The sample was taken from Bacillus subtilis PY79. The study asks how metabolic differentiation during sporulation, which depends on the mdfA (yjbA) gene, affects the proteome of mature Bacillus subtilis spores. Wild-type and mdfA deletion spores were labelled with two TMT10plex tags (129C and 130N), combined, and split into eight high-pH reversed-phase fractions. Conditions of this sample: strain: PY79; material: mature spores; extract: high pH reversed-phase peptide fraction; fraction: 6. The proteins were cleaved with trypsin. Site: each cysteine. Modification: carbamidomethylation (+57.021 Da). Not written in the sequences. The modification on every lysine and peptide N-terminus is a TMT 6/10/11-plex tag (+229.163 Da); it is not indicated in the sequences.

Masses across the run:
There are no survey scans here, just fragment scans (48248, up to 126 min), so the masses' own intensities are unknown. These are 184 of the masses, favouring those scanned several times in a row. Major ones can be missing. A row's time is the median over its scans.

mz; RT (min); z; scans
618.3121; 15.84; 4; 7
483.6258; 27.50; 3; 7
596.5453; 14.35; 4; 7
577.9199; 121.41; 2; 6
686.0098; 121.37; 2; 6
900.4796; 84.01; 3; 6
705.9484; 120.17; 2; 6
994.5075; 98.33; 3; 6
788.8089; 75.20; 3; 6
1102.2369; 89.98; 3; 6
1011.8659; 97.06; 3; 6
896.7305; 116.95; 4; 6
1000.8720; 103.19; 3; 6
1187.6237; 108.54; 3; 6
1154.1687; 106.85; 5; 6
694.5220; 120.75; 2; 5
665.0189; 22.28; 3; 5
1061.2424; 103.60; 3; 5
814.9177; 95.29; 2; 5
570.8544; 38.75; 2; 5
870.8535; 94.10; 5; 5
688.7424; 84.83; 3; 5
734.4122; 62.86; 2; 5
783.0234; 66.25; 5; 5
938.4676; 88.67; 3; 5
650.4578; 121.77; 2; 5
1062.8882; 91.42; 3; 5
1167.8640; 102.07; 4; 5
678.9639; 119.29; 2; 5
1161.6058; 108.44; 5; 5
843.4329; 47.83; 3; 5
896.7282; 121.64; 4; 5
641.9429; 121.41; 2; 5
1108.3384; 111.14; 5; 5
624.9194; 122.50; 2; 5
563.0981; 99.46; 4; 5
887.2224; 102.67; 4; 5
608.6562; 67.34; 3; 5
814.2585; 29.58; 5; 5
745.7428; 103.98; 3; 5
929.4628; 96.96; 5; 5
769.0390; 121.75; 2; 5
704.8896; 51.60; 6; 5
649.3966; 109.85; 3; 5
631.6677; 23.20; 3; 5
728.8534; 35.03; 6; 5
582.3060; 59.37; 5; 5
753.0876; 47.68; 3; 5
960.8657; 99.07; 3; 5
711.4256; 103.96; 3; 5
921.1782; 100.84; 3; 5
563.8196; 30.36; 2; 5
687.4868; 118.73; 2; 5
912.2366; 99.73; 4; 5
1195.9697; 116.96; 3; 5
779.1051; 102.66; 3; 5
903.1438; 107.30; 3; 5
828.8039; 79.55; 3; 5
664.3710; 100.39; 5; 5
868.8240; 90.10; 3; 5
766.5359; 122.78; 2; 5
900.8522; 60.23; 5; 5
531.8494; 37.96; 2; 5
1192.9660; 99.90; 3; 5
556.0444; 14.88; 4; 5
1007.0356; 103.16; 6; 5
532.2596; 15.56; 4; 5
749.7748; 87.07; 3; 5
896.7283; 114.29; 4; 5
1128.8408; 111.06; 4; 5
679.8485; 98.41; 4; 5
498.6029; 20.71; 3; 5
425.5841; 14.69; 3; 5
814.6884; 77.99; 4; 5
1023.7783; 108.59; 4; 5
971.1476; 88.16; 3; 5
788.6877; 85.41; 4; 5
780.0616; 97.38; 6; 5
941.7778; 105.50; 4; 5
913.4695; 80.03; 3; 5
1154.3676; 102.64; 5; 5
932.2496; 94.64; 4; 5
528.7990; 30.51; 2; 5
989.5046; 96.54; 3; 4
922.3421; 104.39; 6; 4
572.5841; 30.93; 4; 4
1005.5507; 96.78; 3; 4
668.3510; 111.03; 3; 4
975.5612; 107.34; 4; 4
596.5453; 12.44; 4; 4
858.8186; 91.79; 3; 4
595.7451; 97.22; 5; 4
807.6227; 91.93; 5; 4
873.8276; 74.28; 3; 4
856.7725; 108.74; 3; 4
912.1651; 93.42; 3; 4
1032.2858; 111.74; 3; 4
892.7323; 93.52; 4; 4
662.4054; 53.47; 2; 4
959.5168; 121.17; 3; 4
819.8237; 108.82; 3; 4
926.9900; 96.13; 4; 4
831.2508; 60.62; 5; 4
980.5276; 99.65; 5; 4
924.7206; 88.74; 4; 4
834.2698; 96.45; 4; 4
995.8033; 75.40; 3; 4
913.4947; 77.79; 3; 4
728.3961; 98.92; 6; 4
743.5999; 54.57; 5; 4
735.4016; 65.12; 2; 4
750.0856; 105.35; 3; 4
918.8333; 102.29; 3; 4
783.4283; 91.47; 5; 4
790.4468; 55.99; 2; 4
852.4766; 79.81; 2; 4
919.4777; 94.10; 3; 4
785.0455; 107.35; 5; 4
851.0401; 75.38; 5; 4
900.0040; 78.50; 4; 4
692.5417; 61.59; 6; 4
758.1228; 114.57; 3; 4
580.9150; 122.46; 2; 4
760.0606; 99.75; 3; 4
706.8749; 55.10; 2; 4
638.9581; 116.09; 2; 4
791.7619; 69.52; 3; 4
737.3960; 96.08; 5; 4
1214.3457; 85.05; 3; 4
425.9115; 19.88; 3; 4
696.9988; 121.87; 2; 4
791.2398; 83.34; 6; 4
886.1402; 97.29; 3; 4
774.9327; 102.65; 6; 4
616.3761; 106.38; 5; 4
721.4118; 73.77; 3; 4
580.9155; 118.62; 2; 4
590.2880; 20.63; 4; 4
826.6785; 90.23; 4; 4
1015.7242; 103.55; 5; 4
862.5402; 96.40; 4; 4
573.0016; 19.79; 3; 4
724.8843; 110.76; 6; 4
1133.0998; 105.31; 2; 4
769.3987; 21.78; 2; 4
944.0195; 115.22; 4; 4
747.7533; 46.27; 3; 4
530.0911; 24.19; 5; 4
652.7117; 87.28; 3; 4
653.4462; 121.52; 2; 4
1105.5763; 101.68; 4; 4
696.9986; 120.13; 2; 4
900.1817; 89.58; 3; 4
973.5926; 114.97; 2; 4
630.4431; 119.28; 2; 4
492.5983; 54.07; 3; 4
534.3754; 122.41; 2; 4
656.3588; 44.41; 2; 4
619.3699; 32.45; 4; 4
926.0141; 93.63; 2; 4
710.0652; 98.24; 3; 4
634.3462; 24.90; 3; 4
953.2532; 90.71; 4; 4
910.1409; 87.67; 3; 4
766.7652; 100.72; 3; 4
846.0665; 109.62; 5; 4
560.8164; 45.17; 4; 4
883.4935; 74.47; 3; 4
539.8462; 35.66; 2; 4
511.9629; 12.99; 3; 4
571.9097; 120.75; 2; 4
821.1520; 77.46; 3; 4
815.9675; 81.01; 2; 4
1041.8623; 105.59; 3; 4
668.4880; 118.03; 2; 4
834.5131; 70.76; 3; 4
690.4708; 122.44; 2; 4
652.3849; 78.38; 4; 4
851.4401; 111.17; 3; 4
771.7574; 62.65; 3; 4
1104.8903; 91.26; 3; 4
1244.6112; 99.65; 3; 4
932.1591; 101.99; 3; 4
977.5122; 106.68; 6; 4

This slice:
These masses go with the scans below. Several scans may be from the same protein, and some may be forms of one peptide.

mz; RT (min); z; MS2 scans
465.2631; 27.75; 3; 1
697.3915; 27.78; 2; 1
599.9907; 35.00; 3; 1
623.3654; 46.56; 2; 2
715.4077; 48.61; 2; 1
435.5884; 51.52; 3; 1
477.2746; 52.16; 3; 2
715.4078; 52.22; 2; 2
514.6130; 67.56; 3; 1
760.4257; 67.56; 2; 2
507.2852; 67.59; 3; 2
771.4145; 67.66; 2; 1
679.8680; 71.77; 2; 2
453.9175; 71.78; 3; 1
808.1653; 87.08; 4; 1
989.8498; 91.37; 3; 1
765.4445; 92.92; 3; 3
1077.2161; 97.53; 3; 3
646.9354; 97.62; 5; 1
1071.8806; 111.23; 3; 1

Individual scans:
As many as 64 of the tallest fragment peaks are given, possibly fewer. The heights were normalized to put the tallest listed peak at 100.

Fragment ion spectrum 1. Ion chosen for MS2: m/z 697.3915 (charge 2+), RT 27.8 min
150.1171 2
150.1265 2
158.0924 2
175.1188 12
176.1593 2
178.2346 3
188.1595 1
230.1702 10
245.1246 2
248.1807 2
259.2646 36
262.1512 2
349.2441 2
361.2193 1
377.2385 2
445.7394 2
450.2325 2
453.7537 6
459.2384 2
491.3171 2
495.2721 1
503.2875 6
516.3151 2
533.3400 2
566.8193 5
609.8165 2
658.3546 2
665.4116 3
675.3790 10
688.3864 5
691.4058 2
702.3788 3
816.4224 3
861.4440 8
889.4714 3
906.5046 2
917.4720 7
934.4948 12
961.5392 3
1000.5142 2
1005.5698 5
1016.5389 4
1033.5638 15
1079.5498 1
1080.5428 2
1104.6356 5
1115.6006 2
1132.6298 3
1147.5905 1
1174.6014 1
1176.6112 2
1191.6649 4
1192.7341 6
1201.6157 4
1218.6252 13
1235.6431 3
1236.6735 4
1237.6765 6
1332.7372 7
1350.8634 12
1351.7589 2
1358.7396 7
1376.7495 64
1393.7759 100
Matched peaks: 175.1188 is y1 +R | 262.1512 is y2 +S | 361.2193 is y3 +V | 675.3790 is y6 +NTV | 861.4440 is y8 +GE | 377.2385 is b1 +F | 533.3400 is b2 +R | 934.4948 is b6 | 1033.5638 is b7 +V | 1132.6298 is b8 +V | 566.8193 is b8^2 | 158.0924 is y1-NH3 | 245.1246 is y2-NH3 | 658.3546 is y6-NH3 | 1000.5142 is y9-NH3 | 516.3151 is b2-NH3 | 702.3788 is b4-NH3 | 816.4224 is b5-NH3 | 917.4720 is b6-NH3 | 459.2384 is b6-NH3^2 | 1016.5389 is b7-NH3 | 1115.6006 is b8-NH3 | 349.2441 is a1 | 906.5046 is a6 | 1005.5698 is a7 | 1104.6356 is a8 | 688.3864 is precursor-H2O^2 | 1393.7759 is precursor | 230.1702 is cleaved tag
Leading candidate: FRGENTVVSR
Match probability: 99%
Source protein: DNA-directed RNA polymerase subunit beta (rpoB, P37870)

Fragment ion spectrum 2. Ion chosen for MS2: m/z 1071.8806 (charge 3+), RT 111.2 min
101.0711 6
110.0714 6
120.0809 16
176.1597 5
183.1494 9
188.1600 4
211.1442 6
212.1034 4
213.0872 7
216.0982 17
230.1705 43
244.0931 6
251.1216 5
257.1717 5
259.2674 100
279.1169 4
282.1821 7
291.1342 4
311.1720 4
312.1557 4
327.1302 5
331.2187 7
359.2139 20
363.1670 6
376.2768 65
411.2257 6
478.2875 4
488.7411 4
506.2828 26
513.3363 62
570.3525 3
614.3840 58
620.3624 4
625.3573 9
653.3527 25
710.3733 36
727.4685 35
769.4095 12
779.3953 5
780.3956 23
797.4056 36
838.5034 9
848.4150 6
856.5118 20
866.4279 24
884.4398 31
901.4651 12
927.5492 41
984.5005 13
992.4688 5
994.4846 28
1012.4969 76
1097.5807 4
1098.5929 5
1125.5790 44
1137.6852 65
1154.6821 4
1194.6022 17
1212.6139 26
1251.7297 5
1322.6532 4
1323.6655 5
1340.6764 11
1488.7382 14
Matched peaks: 376.2768 is y1 +K | 513.3363 is y2 +H | 257.1717 is y2^2 | 614.3840 is y3 +T | 727.4685 is y4 +L | 856.5118 is y5 +E | 927.5492 is y6 +A | 1137.6852 is y8 +PL | 1251.7297 is y9 +N | 359.2139 is b1 +E | 506.2828 is b2 +F | 653.3527 is b3 +F | 710.3733 is b4 +G | 797.4056 is b5 +S | 884.4398 is b6 +S | 1012.4969 is b7 +Q | 1125.5790 is b8 +L | 1212.6139 is b9 +S | 1340.6764 is b10 +Q | 838.5034 is y5-H2O | 779.3953 is b5-H2O | 866.4279 is b6-H2O | 994.4846 is b7-H2O | 1194.6022 is b9-H2O | 1322.6532 is b10-H2O | 331.2187 is a1 | 478.2875 is a2 | 625.3573 is a3 | 769.4095 is a5 | 984.5005 is a7 | 1097.5807 is a8 | 183.1494 is int(PL-CO) | 211.1442 is int(PL) | 212.1034 is int(NP) | 216.0982 is int(SQ) | 244.0931 is int(DQ) | 251.1216 is int(FM-CO) | 279.1169 is int(FM) | 282.1821 is int(PLA) | 363.1670 is int(SQF) | 411.2257 is int(PLAE) | 101.0711 is immonium Q | 110.0714 is immonium H | 120.0809 is immonium F | 230.1705 is cleaved tag | 1098.5929 is a8 isotope | 1323.6655 is b10-H2O isotope
Leading candidate: EFFGSSQLSQFMDQTNPLAELTHK
Match probability: 99%
Source protein: DNA-directed RNA polymerase subunit beta (rpoB, P37870)

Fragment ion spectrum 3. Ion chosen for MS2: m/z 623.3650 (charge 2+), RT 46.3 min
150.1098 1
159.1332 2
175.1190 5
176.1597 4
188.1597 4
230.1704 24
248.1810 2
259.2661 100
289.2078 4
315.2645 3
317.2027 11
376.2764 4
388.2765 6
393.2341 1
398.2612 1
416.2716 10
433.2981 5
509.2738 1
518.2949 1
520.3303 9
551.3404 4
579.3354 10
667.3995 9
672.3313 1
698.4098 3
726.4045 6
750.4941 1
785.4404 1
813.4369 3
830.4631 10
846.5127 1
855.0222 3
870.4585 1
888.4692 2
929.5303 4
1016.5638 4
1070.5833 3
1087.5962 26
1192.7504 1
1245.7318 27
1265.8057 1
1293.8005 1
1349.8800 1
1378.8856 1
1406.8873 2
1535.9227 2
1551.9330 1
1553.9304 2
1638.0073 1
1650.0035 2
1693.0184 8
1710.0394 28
Matched peaks: 376.2764 is y1 +K | 433.2981 is y2 +G | 520.3303 is y3 +S | 667.3995 is y4 +F | 830.4631 is y5 +Y | 929.5303 is y6 +V | 317.2027 is b1 +S | 416.2716 is b2 +V | 579.3354 is b3 +Y | 726.4045 is b4 +F | 813.4369 is b5 +S | 870.4585 is b6 +G | 398.2612 is b2-H2O | 289.2078 is a1 | 388.2765 is a2 | 551.3404 is a3 | 698.4098 is a4 | 785.4404 is a5 | 1245.7318 is precursor | 230.1704 is cleaved tag
Leading candidate: SVYFSGK
Match probability: 99%
Source protein: DNA-directed RNA polymerase subunit beta (rpoB, P37870)

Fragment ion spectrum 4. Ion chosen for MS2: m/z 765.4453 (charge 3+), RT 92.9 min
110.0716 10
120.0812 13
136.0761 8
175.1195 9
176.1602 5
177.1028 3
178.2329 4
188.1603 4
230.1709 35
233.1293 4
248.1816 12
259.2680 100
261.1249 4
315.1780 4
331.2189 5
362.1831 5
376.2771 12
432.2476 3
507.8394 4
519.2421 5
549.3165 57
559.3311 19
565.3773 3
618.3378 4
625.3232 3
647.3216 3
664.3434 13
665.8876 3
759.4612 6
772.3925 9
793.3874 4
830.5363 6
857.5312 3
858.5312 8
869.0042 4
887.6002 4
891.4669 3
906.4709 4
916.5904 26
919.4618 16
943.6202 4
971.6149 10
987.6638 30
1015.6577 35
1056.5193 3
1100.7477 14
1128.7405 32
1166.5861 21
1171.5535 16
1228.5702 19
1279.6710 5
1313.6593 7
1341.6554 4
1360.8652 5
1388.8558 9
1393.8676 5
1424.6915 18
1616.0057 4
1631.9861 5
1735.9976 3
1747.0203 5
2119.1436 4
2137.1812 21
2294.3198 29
Matched peaks: 175.1195 is y1 +R | 549.3165 is y5 | 664.3434 is y6 +N[+0.9840] | 793.3874 is y7 +E | 906.4709 is y8 +L | 1166.5861 is y10 +PY | 1279.6710 is y11 +L | 1735.9976 is y13 +KV | 331.2189 is b1 +T | 559.3311 is b3 +LD | 916.5904 is b4 +K | 1015.6577 is b5 +V | 1128.7405 is b6 +L | 1388.8558 is b8 +PY | 362.1831 is y3-NH3 | 647.3216 is y6-NH3 | 987.6638 is a5 | 1100.7477 is a6 | 1360.8652 is a8 | 2294.3198 is precursor | 120.0812 is immonium F | 136.0761 is immonium Y | 230.1709 is cleaved tag
Leading candidate: TLDKVLPYLEN[+0.9840]GIGFR
Match probability: 99%
Source protein: DNA-directed RNA polymerase subunit beta (rpoB, P37870)

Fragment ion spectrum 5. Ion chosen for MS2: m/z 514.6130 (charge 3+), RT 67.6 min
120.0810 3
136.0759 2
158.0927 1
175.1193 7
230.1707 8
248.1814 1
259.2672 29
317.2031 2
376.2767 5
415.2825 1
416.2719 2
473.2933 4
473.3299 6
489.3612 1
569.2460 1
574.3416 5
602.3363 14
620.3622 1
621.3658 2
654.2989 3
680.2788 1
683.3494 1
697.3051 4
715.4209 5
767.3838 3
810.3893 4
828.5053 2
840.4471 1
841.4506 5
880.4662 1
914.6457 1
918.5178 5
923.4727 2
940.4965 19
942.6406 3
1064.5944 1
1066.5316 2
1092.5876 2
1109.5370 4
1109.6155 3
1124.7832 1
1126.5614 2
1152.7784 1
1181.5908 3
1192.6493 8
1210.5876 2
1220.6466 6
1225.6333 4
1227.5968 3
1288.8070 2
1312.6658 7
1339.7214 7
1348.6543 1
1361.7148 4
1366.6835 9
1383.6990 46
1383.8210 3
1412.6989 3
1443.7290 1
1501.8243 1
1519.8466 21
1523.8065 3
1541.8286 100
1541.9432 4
Matched peaks: nothing assigned
Leading candidate: no reliable match

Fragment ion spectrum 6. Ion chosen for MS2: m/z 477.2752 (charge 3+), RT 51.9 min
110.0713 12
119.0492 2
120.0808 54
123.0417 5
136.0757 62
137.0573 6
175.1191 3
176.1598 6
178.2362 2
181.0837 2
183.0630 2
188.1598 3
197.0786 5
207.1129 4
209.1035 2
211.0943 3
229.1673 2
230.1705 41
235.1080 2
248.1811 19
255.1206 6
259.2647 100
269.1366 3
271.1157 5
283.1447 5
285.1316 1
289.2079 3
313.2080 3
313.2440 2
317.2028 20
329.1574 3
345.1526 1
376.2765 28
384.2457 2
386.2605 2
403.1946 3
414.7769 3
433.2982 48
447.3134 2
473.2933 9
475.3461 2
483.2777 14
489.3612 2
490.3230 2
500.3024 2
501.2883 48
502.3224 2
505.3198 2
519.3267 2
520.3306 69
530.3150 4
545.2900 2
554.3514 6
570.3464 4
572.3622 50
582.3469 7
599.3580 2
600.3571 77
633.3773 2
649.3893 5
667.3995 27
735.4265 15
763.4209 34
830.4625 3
Compared with scan 3, the neutral mass is about 184.09 Da heavier. Shared peaks include scan 3's b1, y1, y2, y3, y4 and y5. Moved by the same mass: that scan's b2 to 600.3571 (b4 here), b3 to 763.4209 (b5 here).
Matched peaks: 376.2765 is y1 +K | 433.2982 is y2 +G | 520.3306 is y3 +S | 667.3995 is y4 +F | 830.4625 is y5 +Y | 317.2028 is b1 +S | 501.2883 is b3 +PS | 600.3571 is b4 +V | 763.4209 is b5 +Y | 502.3224 is y3-H2O | 649.3893 is y4-H2O | 483.2777 is b3-H2O | 582.3469 is b4-H2O | 289.2079 is a1 | 386.2605 is a2 | 473.2933 is a3 | 572.3622 is a4 | 735.4265 is a5 | 207.1129 is int(FS-CO) | 235.1080 is int(FS) | 120.0808 is immonium F | 136.0757 is immonium Y | 230.1705 is cleaved tag
Leading candidate: SPSVYFSGK
Match probability: 99%
Source protein: DNA-directed RNA polymerase subunit beta (rpoB, P37870)

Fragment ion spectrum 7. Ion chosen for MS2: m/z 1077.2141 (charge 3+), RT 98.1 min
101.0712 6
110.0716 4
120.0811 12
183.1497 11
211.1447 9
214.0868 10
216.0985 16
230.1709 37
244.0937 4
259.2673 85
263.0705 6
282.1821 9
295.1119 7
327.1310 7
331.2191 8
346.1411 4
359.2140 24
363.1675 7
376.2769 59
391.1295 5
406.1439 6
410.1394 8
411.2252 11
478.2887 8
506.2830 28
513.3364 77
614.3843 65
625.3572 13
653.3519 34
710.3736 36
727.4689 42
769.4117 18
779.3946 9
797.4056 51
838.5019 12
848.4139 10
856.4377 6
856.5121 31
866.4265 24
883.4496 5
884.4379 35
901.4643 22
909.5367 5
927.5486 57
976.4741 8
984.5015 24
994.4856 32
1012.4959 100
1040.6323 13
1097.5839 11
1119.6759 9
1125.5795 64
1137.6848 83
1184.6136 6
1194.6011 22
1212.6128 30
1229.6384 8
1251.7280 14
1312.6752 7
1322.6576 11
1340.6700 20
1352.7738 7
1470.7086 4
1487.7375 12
Against scan 2, this peptide measures about 16.00 Da heavier. The peaks in common include that scan's y1, y2, y3, y4, y5, y6, y8 and y9.
Matched peaks: 376.2769 is y1 +K | 513.3364 is y2 +H | 614.3843 is y3 +T | 727.4689 is y4 +L | 856.5121 is y5 +E | 927.5486 is y6 +A | 1040.6323 is y7 +L | 1137.6848 is y8 +P | 1251.7280 is y9 +N | 1352.7738 is y10 +T | 359.2140 is b1 +E | 506.2830 is b2 +F | 653.3519 is b3 +F | 710.3736 is b4 +G | 797.4056 is b5 +S | 884.4379 is b6 +S | 1012.4959 is b7 +Q | 1125.5795 is b8 +L | 1212.6128 is b9 +S | 1340.6700 is b10 +Q | 1487.7375 is b11 +F | 838.5019 is y5-H2O | 909.5367 is y6-H2O | 1119.6759 is y8-H2O | 779.3946 is b5-H2O | 866.4265 is b6-H2O | 994.4856 is b7-H2O | 1194.6011 is b9-H2O | 1322.6576 is b10-H2O | 1470.7086 is b11-NH3 | 331.2191 is a1 | 478.2887 is a2 | 625.3572 is a3 | 769.4117 is a5 | 856.4377 is a6 | 984.5015 is a7 | 1097.5839 is a8 | 1184.6136 is a9 | 1312.6752 is a10 | 183.1497 is int(PL-CO) | 211.1447 is int(PL) | 216.0985 is int(SQ) | 244.0937 is int(DQ) | 263.0705 is int(M[+15.9949]D) | 282.1821 is int(PLA) | 295.1119 is int(FM[+15.9949]) | 363.1675 is int(SQF) | 391.1295 is int(M[+15.9949]DQ) | 410.1394 is int(FM[+15.9949]D) | 411.2252 is int(PLAE) | 101.0712 is immonium Q | 110.0716 is immonium H | 120.0811 is immonium F | 230.1709 is cleaved tag
Leading candidate: EFFGSSQLSQFM[+15.9949]DQTNPLAELTHK
Match probability: 99%
Source protein: DNA-directed RNA polymerase subunit beta (rpoB, P37870)

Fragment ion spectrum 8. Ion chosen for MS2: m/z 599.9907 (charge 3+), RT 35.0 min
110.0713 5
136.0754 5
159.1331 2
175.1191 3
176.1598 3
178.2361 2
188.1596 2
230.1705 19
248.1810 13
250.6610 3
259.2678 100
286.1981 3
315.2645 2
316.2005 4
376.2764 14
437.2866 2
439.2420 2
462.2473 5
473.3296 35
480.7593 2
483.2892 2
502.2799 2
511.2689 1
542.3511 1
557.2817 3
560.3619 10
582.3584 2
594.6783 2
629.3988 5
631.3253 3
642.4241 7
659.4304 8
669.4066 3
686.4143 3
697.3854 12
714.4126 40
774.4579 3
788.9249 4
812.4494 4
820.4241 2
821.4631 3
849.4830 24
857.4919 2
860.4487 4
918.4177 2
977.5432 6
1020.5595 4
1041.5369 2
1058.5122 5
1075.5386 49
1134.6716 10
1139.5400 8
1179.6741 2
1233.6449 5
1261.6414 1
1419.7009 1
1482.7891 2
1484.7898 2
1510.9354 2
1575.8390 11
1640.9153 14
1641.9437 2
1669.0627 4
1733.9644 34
Matched peaks: 376.2764 is y1 +K | 473.3296 is y2 +P | 560.3619 is y3 +S | 659.4304 is y4 +V | 774.4579 is y5 +D | 250.6610 is b2^2 +NR | 714.4126 is b4 +VD | 439.2420 is b5^2 +Y | 1139.5400 is b7 +M[+15.9949]D | 542.3511 is y3-H2O | 857.4919 is y6-CH4SO | 1020.5595 is y7-CH4SO | 483.2892 is b2-NH3 | 582.3584 is b3-NH3 | 697.3854 is b4-NH3 | 860.4487 is b5-NH3 | 1075.5386 is b7-CH4SO | 1261.6414 is b9-CH4SO | 686.4143 is a4 | 136.0754 is immonium Y | 230.1705 is cleaved tag
Leading candidate: NRVDYM[+15.9949]DVSPK
Match probability: 99%
Source protein: DNA-directed RNA polymerase subunit beta (rpoB, P37870)

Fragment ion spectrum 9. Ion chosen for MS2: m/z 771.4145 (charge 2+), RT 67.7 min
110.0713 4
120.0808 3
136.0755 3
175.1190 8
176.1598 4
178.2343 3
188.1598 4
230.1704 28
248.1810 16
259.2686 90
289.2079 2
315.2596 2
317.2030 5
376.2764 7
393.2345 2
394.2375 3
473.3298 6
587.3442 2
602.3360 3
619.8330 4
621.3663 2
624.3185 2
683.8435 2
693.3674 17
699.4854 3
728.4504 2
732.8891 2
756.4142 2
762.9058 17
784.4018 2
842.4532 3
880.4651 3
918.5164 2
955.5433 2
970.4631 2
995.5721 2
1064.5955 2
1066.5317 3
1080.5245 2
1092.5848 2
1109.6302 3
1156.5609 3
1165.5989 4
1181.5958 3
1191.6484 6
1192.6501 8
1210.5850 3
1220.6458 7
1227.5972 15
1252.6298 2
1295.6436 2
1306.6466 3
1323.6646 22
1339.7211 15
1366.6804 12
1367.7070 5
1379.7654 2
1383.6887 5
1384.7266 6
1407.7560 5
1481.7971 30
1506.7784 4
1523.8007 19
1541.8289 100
Matched peaks: 175.1190 is y1 +R | 918.5164 is y7 | 317.2030 is b1 +S | 624.3185 is b4 +VGE[+21.9819] | 1092.5848 is b8 | 1220.6458 is b9 +Q | 1367.7070 is b10 +F | 289.2079 is a1 | 1064.5955 is a8 | 1192.6501 is a9 | 1339.7211 is a10 | 762.9058 is precursor-NH3^2 | 1541.8289 is precursor | 120.0808 is immonium F | 230.1704 is cleaved tag
Leading candidate: SVGELLQNQFR with a sodium ion in place of a proton (+21.982 Da); the site is not settled
Match probability: 40%
Runners-up: other (confidence 60%)
Source protein: DNA-directed RNA polymerase subunit beta (rpoB, P37870), if the peptide is right

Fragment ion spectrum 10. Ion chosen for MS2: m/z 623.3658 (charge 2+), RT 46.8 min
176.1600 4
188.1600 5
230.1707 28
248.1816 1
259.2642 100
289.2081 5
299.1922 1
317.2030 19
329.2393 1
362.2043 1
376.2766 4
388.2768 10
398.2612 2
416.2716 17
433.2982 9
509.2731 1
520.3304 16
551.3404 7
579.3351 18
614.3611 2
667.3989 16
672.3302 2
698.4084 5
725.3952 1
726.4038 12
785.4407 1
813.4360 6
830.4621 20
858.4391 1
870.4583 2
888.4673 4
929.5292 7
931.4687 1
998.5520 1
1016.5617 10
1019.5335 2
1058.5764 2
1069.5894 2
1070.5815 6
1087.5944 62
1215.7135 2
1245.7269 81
Same precursor as scan 3. Shared peaks include scan 3's b5, b6, y1, y2, y3, y4, y5 and y6.
Matched peaks: 376.2766 is y1 +K | 433.2982 is y2 +G | 520.3304 is y3 +S | 667.3989 is y4 +F | 830.4621 is y5 +Y | 929.5292 is y6 +V | 317.2030 is b1 +S | 416.2716 is b2 +V | 579.3351 is b3 +Y | 726.4038 is b4 +F | 813.4360 is b5 +S | 870.4583 is b6 +G | 398.2612 is b2-H2O | 289.2081 is a1 | 388.2768 is a2 | 551.3404 is a3 | 698.4084 is a4 | 785.4407 is a5 | 614.3611 is precursor-H2O^2 | 1245.7269 is precursor | 230.1707 is cleaved tag
Leading candidate: SVYFSGK
Match probability: 99%
Source protein: DNA-directed RNA polymerase subunit beta (rpoB, P37870)

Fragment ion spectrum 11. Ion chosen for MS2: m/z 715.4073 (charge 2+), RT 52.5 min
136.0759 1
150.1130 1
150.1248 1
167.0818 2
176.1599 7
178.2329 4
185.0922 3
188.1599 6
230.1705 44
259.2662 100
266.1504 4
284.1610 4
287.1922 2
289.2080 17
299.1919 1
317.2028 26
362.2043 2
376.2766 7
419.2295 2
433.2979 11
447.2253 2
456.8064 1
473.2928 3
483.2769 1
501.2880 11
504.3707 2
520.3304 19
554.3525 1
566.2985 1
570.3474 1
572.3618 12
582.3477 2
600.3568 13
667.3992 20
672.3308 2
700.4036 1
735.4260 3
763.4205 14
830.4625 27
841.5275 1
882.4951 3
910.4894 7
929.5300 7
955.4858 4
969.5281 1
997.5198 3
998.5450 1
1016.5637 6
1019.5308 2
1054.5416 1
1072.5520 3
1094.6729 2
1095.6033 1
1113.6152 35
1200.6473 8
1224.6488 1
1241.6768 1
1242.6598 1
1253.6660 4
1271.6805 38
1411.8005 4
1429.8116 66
Same neutral mass as scan 6, in a different charge state. Recurring here: that scan's b3, b4, b5, y1, y2, y3, y4 and y5.
Matched peaks: 376.2766 is y1 +K | 433.2979 is y2 +G | 520.3304 is y3 +S | 667.3992 is y4 +F | 830.4625 is y5 +Y | 929.5300 is y6 +V | 1016.5637 is y7 +S | 1113.6152 is y8 +P | 317.2028 is b1 +S | 501.2880 is b3 +PS | 600.3568 is b4 +V | 763.4205 is b5 +Y | 910.4894 is b6 +F | 997.5198 is b7 +S | 1054.5416 is b8 +G | 998.5450 is y7-H2O | 1095.6033 is y8-H2O | 483.2769 is b3-H2O | 582.3477 is b4-H2O | 289.2080 is a1 | 473.2928 is a3 | 572.3618 is a4 | 735.4260 is a5 | 882.4951 is a6 | 969.5281 is a7 | 1429.8116 is precursor | 167.0818 is int(PS-H2O) | 185.0922 is int(PS) | 266.1504 is int(PSV-H2O) | 284.1610 is int(PSV) | 447.2253 is int(PSVY) | 136.0759 is immonium Y | 230.1705 is cleaved tag
Leading candidate: SPSVYFSGK
Match probability: 99%
Source protein: DNA-directed RNA polymerase subunit beta (rpoB, P37870)

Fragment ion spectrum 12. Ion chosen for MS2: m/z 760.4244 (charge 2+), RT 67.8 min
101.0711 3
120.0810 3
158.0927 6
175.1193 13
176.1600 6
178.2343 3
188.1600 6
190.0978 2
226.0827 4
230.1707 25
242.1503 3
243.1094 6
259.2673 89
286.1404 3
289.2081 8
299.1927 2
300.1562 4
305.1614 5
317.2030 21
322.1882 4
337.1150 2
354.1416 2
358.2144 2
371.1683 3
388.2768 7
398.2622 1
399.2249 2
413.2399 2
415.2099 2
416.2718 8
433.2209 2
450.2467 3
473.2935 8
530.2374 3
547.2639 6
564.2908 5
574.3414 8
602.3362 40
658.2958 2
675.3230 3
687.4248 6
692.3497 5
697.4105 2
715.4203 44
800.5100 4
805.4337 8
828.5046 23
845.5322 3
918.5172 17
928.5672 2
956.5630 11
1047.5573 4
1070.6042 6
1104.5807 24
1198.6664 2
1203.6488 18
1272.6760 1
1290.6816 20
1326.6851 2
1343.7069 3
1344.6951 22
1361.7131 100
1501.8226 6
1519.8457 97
Matched peaks: 175.1193 is y1 +R | 322.1882 is y2 +F | 450.2467 is y3 +Q | 564.2908 is y4 +N | 692.3497 is y5 +Q | 805.4337 is y6 +L | 918.5172 is y7 +L | 1047.5573 is y8 +E | 1104.5807 is y9 +G | 1203.6488 is y10 +V | 317.2030 is b1 +S | 416.2718 is b2 +V | 473.2935 is b3 +G | 602.3362 is b4 +E | 715.4203 is b5 +L | 828.5046 is b6 +L | 956.5630 is b7 +Q | 1070.6042 is b8 +N | 1198.6664 is b9 +Q | 158.0927 is y1-NH3 | 305.1614 is y2-NH3 | 433.2209 is y3-NH3 | 547.2639 is y4-NH3 | 675.3230 is y5-NH3 | 398.2622 is b2-H2O | 697.4105 is b5-H2O | 289.2081 is a1 | 388.2768 is a2 | 574.3414 is a4 | 687.4248 is a5 | 800.5100 is a6 | 928.5672 is a7 | 1519.8457 is precursor | 242.1503 is int(LQ) | 243.1094 is int(QN) | 286.1404 is int(VGE) | 300.1562 is int(GEL) | 371.1683 is int(QNQ) | 399.2249 is int(VGEL) | 413.2399 is int(GELL) | 101.0711 is immonium Q | 120.0810 is immonium F | 230.1707 is cleaved tag
Leading candidate: SVGELLQNQFR
Match probability: 99%
Source protein: DNA-directed RNA polymerase subunit beta (rpoB, P37870)

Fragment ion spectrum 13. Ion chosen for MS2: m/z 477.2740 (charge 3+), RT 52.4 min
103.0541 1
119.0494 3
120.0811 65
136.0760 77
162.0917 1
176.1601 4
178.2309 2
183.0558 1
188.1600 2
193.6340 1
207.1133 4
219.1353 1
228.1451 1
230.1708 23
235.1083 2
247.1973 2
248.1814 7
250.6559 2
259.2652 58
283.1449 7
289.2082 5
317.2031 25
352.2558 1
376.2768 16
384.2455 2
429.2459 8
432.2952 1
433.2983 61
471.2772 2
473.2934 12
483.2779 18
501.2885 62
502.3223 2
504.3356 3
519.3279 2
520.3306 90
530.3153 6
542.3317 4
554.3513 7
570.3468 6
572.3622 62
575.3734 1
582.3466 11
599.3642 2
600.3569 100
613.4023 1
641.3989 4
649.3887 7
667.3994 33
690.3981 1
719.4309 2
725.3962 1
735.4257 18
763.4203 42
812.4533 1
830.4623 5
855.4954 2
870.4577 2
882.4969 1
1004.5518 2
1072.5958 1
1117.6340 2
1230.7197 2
The same neutral mass as scan 11, in a different charge state and at about the same time. Recurring here: scan 11's b3, b4, b5, y1, y2, y3, y4 and y5.
Matched peaks: 376.2768 is y1 +K | 433.2983 is y2 +G | 520.3306 is y3 +S | 667.3994 is y4 +F | 830.4623 is y5 +Y | 317.2031 is b1 +S | 501.2885 is b3 +PS | 600.3569 is b4 +V | 763.4203 is b5 +Y | 502.3223 is y3-H2O | 649.3887 is y4-H2O | 812.4533 is y5-H2O | 483.2779 is b3-H2O | 582.3466 is b4-H2O | 289.2082 is a1 | 473.2934 is a3 | 572.3622 is a4 | 735.4257 is a5 | 471.2772 is precursor-H2O^3 | 207.1133 is int(FS-CO) | 235.1083 is int(FS) | 120.0811 is immonium F | 136.0760 is immonium Y | 230.1708 is cleaved tag
Leading candidate: SPSVYFSGK
Match probability: 99%
Source protein: DNA-directed RNA polymerase subunit beta (rpoB, P37870)

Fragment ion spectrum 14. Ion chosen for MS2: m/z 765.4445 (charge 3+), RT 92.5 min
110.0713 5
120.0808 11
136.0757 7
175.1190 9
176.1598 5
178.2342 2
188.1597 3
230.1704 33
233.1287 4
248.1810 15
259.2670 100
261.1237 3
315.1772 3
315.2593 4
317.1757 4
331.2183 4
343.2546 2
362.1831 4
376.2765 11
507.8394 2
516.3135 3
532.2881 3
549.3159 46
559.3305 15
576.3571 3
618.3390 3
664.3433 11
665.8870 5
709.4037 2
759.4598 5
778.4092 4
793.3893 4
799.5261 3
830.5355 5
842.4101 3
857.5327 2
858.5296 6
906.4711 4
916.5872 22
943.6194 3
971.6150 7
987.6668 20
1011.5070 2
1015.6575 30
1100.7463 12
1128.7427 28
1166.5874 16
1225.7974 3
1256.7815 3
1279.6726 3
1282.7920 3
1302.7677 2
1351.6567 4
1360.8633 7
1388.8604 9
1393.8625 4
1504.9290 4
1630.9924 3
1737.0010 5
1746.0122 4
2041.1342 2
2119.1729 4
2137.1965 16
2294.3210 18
The same precursor as scan 4 and at about the same time. Shared peaks include scan 4's b8, y1, y5, y6, y7, y8, y10 and y11.
Matched peaks: 175.1190 is y1 +R | 549.3159 is y5 | 664.3433 is y6 +N[+0.9840] | 793.3893 is y7 +E | 906.4711 is y8 +L | 1166.5874 is y10 +PY | 1279.6726 is y11 +L | 331.2183 is b1 +T | 559.3305 is b3 +LD | 916.5872 is b4 +K | 1015.6575 is b5 +V | 1128.7427 is b6 +L | 1225.7974 is b7 +P | 1388.8604 is b8 +Y | 1630.9924 is b10 +LE | 1746.0122 is b11 +N[+0.9840] | 362.1831 is y3-NH3 | 532.2881 is y5-NH3 | 987.6668 is a5 | 1100.7463 is a6 | 1360.8633 is a8 | 2294.3210 is precursor | 120.0808 is immonium F | 136.0757 is immonium Y | 230.1704 is cleaved tag
Leading candidate: TLDKVLPYLEN[+0.9840]GIGFR
Match probability: 99%
Source protein: DNA-directed RNA polymerase subunit beta (rpoB, P37870)

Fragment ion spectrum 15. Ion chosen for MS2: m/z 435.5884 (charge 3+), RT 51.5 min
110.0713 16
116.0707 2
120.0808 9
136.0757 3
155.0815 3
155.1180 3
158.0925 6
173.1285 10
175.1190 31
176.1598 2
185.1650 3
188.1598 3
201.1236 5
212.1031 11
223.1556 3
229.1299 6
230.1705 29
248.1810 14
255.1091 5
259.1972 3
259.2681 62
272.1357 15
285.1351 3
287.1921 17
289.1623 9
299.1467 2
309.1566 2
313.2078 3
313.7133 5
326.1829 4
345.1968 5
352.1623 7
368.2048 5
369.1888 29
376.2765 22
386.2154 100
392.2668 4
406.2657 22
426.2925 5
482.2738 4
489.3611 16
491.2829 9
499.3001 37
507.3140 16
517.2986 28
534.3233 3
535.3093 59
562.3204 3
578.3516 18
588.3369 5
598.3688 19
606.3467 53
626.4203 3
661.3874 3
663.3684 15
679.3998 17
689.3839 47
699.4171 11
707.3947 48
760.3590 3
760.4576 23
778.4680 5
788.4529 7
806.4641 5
Matched peaks: 175.1190 is y1 +R | 289.1623 is y2 +N | 386.2154 is y3 +P | 499.3001 is y4 +I | 598.3688 is y5 +V | 699.4171 is y6 +T | 287.1921 is b1 +G | 535.3093 is b3 +FT | 606.3467 is b4 +A | 707.3947 is b5 +T | 806.4641 is b6 +V | 158.0925 is y1-NH3 | 272.1357 is y2-NH3 | 368.2048 is y3-H2O | 369.1888 is y3-NH3 | 482.2738 is y4-NH3 | 517.2986 is b3-H2O | 588.3369 is b4-H2O | 689.3839 is b5-H2O | 788.4529 is b6-H2O | 259.1972 is a1 | 406.2657 is a2 | 507.3140 is a3 | 578.3516 is a4 | 679.3998 is a5 | 778.4680 is a6 | 173.1285 is int(TV-CO) | 201.1236 is int(TV) | 212.1031 is int(PN) | 120.0808 is immonium F | 230.1705 is cleaved tag
Leading candidate: GFTATVIPNR
Match probability: 99%
Source protein: DNA-directed RNA polymerase subunit beta (rpoB, P37870)

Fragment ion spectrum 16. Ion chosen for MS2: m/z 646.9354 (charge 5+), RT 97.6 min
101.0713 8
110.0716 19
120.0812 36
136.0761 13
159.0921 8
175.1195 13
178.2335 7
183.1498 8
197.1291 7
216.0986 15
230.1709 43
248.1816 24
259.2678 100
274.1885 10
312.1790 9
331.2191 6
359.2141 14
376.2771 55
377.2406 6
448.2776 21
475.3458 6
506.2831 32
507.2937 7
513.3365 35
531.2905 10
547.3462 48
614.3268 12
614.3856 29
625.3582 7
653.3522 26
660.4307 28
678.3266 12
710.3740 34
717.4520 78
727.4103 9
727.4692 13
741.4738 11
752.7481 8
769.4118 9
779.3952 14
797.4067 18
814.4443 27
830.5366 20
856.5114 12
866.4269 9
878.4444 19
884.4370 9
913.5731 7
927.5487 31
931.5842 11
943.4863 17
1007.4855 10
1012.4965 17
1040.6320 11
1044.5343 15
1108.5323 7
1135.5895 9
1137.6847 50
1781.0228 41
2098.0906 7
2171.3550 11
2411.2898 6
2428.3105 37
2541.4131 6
Matched peaks: 376.2771 is y1 +K | 513.3365 is y2 +H | 614.3856 is y3 +T | 727.4692 is y4 +L | 856.5114 is y5 +E | 927.5487 is y6 +A | 1040.6320 is y7 +L | 1137.6847 is y8 +P | 359.2141 is b1 +E | 506.2831 is b2 +F | 653.3522 is b3 +F | 710.3740 is b4 +G | 797.4067 is b5 +S | 884.4370 is b6 +S | 1012.4965 is b7 +Q | 779.3952 is b5-H2O | 866.4269 is b6-H2O | 331.2191 is a1 | 625.3582 is a3 | 769.4118 is a5 | 101.0713 is immonium Q | 110.0716 is immonium H | 120.0812 is immonium F | 230.1709 is cleaved tag
Leading candidate: EFFGSSQLSQFM[+15.9949]DQTNPLAELTHK with an M+1 precursor
Match probability: 90%
Source protein: DNA-directed RNA polymerase subunit beta (rpoB, P37870)

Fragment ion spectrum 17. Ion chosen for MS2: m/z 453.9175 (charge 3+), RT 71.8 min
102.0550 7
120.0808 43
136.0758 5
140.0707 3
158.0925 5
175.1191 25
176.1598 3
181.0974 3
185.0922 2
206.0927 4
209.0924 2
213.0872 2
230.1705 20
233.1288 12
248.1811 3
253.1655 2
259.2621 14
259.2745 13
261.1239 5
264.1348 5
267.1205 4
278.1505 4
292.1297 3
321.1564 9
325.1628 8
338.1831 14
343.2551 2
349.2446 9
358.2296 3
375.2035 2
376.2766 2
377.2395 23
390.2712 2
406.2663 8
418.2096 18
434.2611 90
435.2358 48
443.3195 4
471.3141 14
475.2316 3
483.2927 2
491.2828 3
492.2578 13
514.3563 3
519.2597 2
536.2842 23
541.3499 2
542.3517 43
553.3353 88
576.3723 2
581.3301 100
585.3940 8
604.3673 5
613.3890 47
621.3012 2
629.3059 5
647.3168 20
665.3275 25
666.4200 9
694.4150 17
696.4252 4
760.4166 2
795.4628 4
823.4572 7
Matched peaks: 175.1191 is y1 +R | 338.1831 is y2 +Y | 435.2358 is y3 +P | 536.2842 is y4 +T | 665.3275 is y5 +E | 377.2395 is b1 +F | 434.2611 is b2 +G | 581.3301 is b3 +F | 694.4150 is b4 +I | 823.4572 is b5 +E | 158.0925 is y1-NH3 | 321.1564 is y2-NH3 | 418.2096 is y3-NH3 | 519.2597 is y4-NH3 | 647.3168 is y5-H2O | 349.2446 is a1 | 406.2663 is a2 | 553.3353 is a3 | 666.4200 is a4 | 795.4628 is a5 | 233.1288 is int(PY-CO) | 261.1239 is int(PY) | 102.0550 is immonium E | 120.0808 is immonium F | 136.0758 is immonium Y | 230.1705 is cleaved tag
Leading candidate: FGFIETPYR with an M+1 precursor
Match probability: 99%
Source protein: DNA-directed RNA polymerase subunit beta (rpoB, P37870)

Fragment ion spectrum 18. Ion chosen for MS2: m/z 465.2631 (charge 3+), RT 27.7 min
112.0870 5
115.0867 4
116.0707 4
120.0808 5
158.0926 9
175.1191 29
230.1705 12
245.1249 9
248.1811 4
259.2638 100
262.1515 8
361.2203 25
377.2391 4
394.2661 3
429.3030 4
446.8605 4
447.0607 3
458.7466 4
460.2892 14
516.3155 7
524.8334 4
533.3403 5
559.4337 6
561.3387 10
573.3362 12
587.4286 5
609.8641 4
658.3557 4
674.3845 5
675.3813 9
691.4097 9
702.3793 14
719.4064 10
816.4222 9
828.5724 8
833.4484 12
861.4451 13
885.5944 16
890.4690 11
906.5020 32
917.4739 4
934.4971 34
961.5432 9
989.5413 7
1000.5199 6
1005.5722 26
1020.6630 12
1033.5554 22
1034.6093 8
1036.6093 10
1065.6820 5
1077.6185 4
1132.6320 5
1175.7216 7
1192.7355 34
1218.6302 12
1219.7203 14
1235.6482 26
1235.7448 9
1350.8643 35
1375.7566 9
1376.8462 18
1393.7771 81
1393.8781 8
The same neutral mass as scan 1, at another charge and at about the same time. Recurring here: scan 1's b6, b7, b8, y1, y2, y3, y6 and y8.
Matched peaks: 175.1191 is y1 +R | 262.1515 is y2 +S | 361.2203 is y3 +V | 460.2892 is y4 +V | 561.3387 is y5 +T | 675.3813 is y6 +N | 861.4451 is y8 +GE | 377.2391 is b1 +F | 533.3403 is b2 +R | 719.4064 is b4 +GE | 833.4484 is b5 +N | 934.4971 is b6 +T | 1033.5554 is b7 +V | 1132.6320 is b8 +V | 158.0926 is y1-NH3 | 245.1249 is y2-NH3 | 658.3557 is y6-NH3 | 1000.5199 is y9-NH3 | 516.3155 is b2-NH3 | 573.3362 is b3-NH3 | 702.3793 is b4-NH3 | 816.4222 is b5-NH3 | 917.4739 is b6-NH3 | 458.7466 is b6-H2O^2 | 691.4097 is a4 | 906.5020 is a6 | 1005.5722 is a7 | 1393.7771 is precursor | 112.0870 is immonium R-NH3 | 120.0808 is immonium F | 230.1705 is cleaved tag
Leading candidate: FRGENTVVSR
Match probability: 99%
Source protein: DNA-directed RNA polymerase subunit beta (rpoB, P37870)

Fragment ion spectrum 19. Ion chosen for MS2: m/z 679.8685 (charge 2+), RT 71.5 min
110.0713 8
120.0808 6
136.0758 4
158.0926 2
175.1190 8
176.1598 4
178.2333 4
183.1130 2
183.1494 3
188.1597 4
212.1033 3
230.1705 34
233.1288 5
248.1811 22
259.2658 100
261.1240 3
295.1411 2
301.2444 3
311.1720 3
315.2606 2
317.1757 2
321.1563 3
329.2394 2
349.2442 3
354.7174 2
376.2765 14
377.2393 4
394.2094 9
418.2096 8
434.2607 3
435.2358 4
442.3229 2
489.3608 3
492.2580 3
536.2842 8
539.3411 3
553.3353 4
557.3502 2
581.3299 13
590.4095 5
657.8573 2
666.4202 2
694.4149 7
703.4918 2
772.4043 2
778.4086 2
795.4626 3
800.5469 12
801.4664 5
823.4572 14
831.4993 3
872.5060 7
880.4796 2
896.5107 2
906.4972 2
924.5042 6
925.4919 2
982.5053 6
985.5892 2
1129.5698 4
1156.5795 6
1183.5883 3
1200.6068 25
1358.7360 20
Matched peaks: 175.1190 is y1 +R | 435.2358 is y3 +PY | 536.2842 is y4 +T | 778.4086 is y6 +IE | 982.5053 is y8 +GF | 377.2393 is b1 +F | 434.2607 is b2 +G | 581.3299 is b3 +F | 694.4149 is b4 +I | 823.4572 is b5 +E | 924.5042 is b6 +T | 158.0926 is y1-NH3 | 321.1563 is y2-NH3 | 418.2096 is y3-NH3 | 906.4972 is b6-H2O | 349.2442 is a1 | 553.3353 is a3 | 666.4202 is a4 | 795.4626 is a5 | 896.5107 is a6 | 1358.7360 is precursor | 120.0808 is immonium F | 136.0758 is immonium Y | 230.1705 is cleaved tag
Leading candidate: FGFIETPYR
Match probability: 99%
Source protein: DNA-directed RNA polymerase subunit beta (rpoB, P37870)

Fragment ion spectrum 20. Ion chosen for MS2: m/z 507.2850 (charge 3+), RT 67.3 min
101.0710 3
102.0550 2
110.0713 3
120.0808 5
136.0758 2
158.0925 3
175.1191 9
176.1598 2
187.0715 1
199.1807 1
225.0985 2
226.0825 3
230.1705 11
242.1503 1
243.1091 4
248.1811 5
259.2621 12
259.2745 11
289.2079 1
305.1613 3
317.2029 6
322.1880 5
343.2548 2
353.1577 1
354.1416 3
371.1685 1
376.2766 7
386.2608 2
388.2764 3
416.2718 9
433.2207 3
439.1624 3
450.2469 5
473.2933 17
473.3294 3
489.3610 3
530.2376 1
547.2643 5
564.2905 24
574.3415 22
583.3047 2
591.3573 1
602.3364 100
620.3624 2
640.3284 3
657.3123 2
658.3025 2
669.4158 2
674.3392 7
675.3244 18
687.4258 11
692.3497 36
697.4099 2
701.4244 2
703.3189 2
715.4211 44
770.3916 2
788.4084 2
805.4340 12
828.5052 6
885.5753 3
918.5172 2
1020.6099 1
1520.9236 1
Same neutral mass as scan 12, at another charge and at about the same time. The peaks in common include scan 12's b6, y1, y2, y3, y4, y5, y6 and y7.
Matched peaks: 175.1191 is y1 +R | 322.1880 is y2 +F | 450.2469 is y3 +Q | 564.2905 is y4 +N | 692.3497 is y5 +Q | 805.4340 is y6 +L | 918.5172 is y7 +L | 317.2029 is b1 +S | 416.2718 is b2 +V | 473.2933 is b3 +G | 602.3364 is b4 +E | 715.4211 is b5 +L | 828.5052 is b6 +L | 158.0925 is y1-NH3 | 305.1613 is y2-NH3 | 433.2207 is y3-NH3 | 547.2643 is y4-NH3 | 675.3244 is y5-NH3 | 788.4084 is y6-NH3 | 697.4099 is b5-H2O | 289.2079 is a1 | 388.2764 is a2 | 574.3415 is a4 | 687.4258 is a5 | 187.0715 is int(GE) | 242.1503 is int(LQ) | 243.1091 is int(QN) | 371.1685 is int(QNQ) | 101.0710 is immonium Q | 102.0550 is immonium E | 120.0808 is immonium F | 230.1705 is cleaved tag
Leading candidate: SVGELLQNQFR
Match probability: 99%
Source protein: DNA-directed RNA polymerase subunit beta (rpoB, P37870)

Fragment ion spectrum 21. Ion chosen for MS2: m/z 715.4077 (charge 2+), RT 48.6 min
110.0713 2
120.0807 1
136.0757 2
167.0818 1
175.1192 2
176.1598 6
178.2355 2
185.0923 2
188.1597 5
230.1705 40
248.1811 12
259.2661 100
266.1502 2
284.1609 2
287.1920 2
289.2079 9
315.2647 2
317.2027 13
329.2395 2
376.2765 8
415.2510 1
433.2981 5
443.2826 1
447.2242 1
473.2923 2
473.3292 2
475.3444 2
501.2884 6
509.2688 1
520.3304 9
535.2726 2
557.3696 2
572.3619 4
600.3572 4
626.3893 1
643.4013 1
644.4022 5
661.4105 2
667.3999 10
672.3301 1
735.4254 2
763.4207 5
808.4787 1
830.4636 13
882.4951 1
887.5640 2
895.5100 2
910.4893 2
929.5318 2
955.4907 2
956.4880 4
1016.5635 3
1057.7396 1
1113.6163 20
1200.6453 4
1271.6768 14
Same neutral mass as scan 13, at another charge, but 4 min earlier. Shared peaks include scan 13's b3, b4, b5, y1, y2, y3, y4 and y5.
Matched peaks: 376.2765 is y1 +K | 433.2981 is y2 +G | 520.3304 is y3 +S | 667.3999 is y4 +F | 830.4636 is y5 +Y | 929.5318 is y6 +V | 1016.5635 is y7 +S | 1113.6163 is y8 +P | 317.2027 is b1 +S | 501.2884 is b3 +PS | 600.3572 is b4 +V | 763.4207 is b5 +Y | 910.4893 is b6 +F | 289.2079 is a1 | 473.2923 is a3 | 572.3619 is a4 | 735.4254 is a5 | 882.4951 is a6 | 266.1502 is int(PSV-H2O) | 284.1609 is int(PSV) | 447.2242 is int(PSVY) | 120.0807 is immonium F | 136.0757 is immonium Y | 230.1705 is cleaved tag
Leading candidate: SPSVYFSGK
Match probability: 99%
Source protein: DNA-directed RNA polymerase subunit beta (rpoB, P37870)

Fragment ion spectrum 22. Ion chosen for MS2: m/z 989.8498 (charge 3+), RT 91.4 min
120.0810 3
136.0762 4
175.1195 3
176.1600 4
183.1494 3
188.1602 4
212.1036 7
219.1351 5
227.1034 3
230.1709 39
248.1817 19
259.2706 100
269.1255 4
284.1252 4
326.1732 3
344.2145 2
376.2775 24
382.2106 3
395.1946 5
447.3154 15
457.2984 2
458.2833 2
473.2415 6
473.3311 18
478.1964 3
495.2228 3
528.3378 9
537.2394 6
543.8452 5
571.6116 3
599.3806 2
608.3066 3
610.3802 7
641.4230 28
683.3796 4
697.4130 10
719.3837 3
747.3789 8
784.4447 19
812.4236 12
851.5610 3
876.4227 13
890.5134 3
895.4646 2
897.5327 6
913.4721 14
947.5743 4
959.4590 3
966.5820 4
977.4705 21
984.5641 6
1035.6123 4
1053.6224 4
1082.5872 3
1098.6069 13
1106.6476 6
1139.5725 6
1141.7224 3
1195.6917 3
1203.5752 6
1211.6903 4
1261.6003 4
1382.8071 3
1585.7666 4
Matched peaks: 376.2775 is y1 +K | 447.3154 is y2 +A | 610.3802 is y3 +Y | 697.4130 is y4 +S | 784.4447 is y5 +S | 897.5327 is y6 +L | 984.5641 is y7 +S | 1098.6069 is y8 +N | 1211.6903 is y9 +I | 537.2394 is b2 +M[+15.9949]C | 747.3789 is b4 +PI | 876.4227 is b5 +E | 977.4705 is b6 +T | 1203.5752 is b8 +PE | 1585.7666 is b12 | 473.2415 is b2-CH4SO | 683.3796 is b4-CH4SO | 812.4236 is b5-CH4SO | 913.4721 is b6-CH4SO | 959.4590 is b6-H2O | 1139.5725 is b8-CH4SO | 719.3837 is a4 | 284.1252 is int(PEG) | 326.1732 is int(PN[+0.9840]I) | 136.0762 is immonium Y | 230.1709 is cleaved tag
Leading candidate: M[+15.9949]CPIETPEGPN[+0.9840]IGLINSLSSYAK with an M+1 precursor
Match probability: 75%
Runners-up: M[+15.9949]CPIETPEGPNIGLINSLSSYAK with an M+2 precursor (confidence 15%)
The extra dalton could be deamidation or an isotope peak.
Source protein: DNA-directed RNA polymerase subunit beta (rpoB, P37870)

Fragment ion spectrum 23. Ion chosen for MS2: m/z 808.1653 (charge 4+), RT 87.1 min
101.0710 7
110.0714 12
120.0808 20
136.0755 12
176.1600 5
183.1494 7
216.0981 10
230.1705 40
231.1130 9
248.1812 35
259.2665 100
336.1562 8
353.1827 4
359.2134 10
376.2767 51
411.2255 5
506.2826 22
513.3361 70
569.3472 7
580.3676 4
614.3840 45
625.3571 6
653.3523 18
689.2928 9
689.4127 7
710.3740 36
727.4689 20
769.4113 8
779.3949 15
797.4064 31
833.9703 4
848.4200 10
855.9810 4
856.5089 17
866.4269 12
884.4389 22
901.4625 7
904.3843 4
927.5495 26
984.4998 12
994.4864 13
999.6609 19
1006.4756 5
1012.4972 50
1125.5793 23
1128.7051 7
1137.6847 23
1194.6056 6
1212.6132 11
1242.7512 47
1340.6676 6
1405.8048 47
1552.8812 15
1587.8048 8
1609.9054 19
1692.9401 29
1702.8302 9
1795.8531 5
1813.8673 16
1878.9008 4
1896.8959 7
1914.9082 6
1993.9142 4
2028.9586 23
Same neutral mass as scan 7, in a different charge state, but 11 min earlier. Recurring here: that scan's b10, y1, y2, y3, y4, y5, y6 and y8.
Matched peaks: 376.2767 is y1 +K | 513.3361 is y2 +H | 614.3840 is y3 +T | 727.4689 is y4 +L | 856.5089 is y5 +E | 927.5495 is y6 +A | 1137.6847 is y8 +PL | 569.3472 is y8^2 | 359.2134 is b1 +E | 506.2826 is b2 +F | 653.3523 is b3 +F | 710.3740 is b4 +G | 797.4064 is b5 +S | 884.4389 is b6 +S | 1012.4972 is b7 +Q | 1125.5793 is b8 +L | 1212.6132 is b9 +S | 1340.6676 is b10 +Q | 779.3949 is b5-H2O | 866.4269 is b6-H2O | 994.4864 is b7-H2O | 1194.6056 is b9-H2O | 1813.8673 is b14-CH4SO | 1914.9082 is b15-CH4SO | 2028.9586 is b16-CH4SO | 625.3571 is a3 | 769.4113 is a5 | 984.4998 is a7 | 216.0981 is int(SQ) | 411.2255 is int(PLAE) | 101.0710 is immonium Q | 110.0714 is immonium H | 120.0808 is immonium F | 230.1705 is cleaved tag
Leading candidate: EFFGSSQLSQFM[+15.9949]DQTNPLAELTHK
Match probability: 99%
Source protein: DNA-directed RNA polymerase subunit beta (rpoB, P37870)

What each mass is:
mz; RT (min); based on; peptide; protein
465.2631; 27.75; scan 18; FRGENTVVSR; rpoB
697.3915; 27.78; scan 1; FRGENTVVSR; rpoB
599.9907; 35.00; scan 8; NRVDYM[+15.9949]DVSPK; rpoB
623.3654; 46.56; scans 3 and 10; SVYFSGK; rpoB
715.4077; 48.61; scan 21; SPSVYFSGK; rpoB
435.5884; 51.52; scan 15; GFTATVIPNR; rpoB
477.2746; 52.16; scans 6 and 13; SPSVYFSGK; rpoB
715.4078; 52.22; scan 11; SPSVYFSGK; rpoB
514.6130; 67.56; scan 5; unknown; -
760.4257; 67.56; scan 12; SVGELLQNQFR; rpoB
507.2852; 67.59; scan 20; SVGELLQNQFR; rpoB
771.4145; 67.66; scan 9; SVGELLQNQFR and a sodium ion in place of a proton (+21.982 Da), position not fixed by the fragments (only a guess); rpoB, if the peptide is right
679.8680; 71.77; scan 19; FGFIETPYR; rpoB
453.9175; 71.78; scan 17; FGFIETPYR with an M+1 precursor; rpoB
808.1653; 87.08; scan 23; EFFGSSQLSQFM[+15.9949]DQTNPLAELTHK; rpoB
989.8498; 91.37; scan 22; M[+15.9949]CPIETPEGPN[+0.9840]IGLINSLSSYAK with an M+1 precursor (uncertain); rpoB
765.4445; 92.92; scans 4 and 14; TLDKVLPYLEN[+0.9840]GIGFR; rpoB
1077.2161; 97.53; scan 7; EFFGSSQLSQFM[+15.9949]DQTNPLAELTHK; rpoB
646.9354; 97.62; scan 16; EFFGSSQLSQFM[+15.9949]DQTNPLAELTHK with an M+1 precursor; rpoB
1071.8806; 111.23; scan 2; EFFGSSQLSQFMDQTNPLAELTHK; rpoB

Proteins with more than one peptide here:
- Scans 1, 2, 3, 4, 6, 7, 8, 10, 11, 12, 13, 14, 15, 16, 17, 18, 19, 20, 21, 22 and 23: 10 peptides of DNA-directed RNA polymerase subunit beta (rpoB, P37870). These scans cover residues 141-149, 157-166, 314-329, 411-421, 460-483, 514-536, 540-548 and 596-616 of its 1193 residues. Scan 9 may belong here too.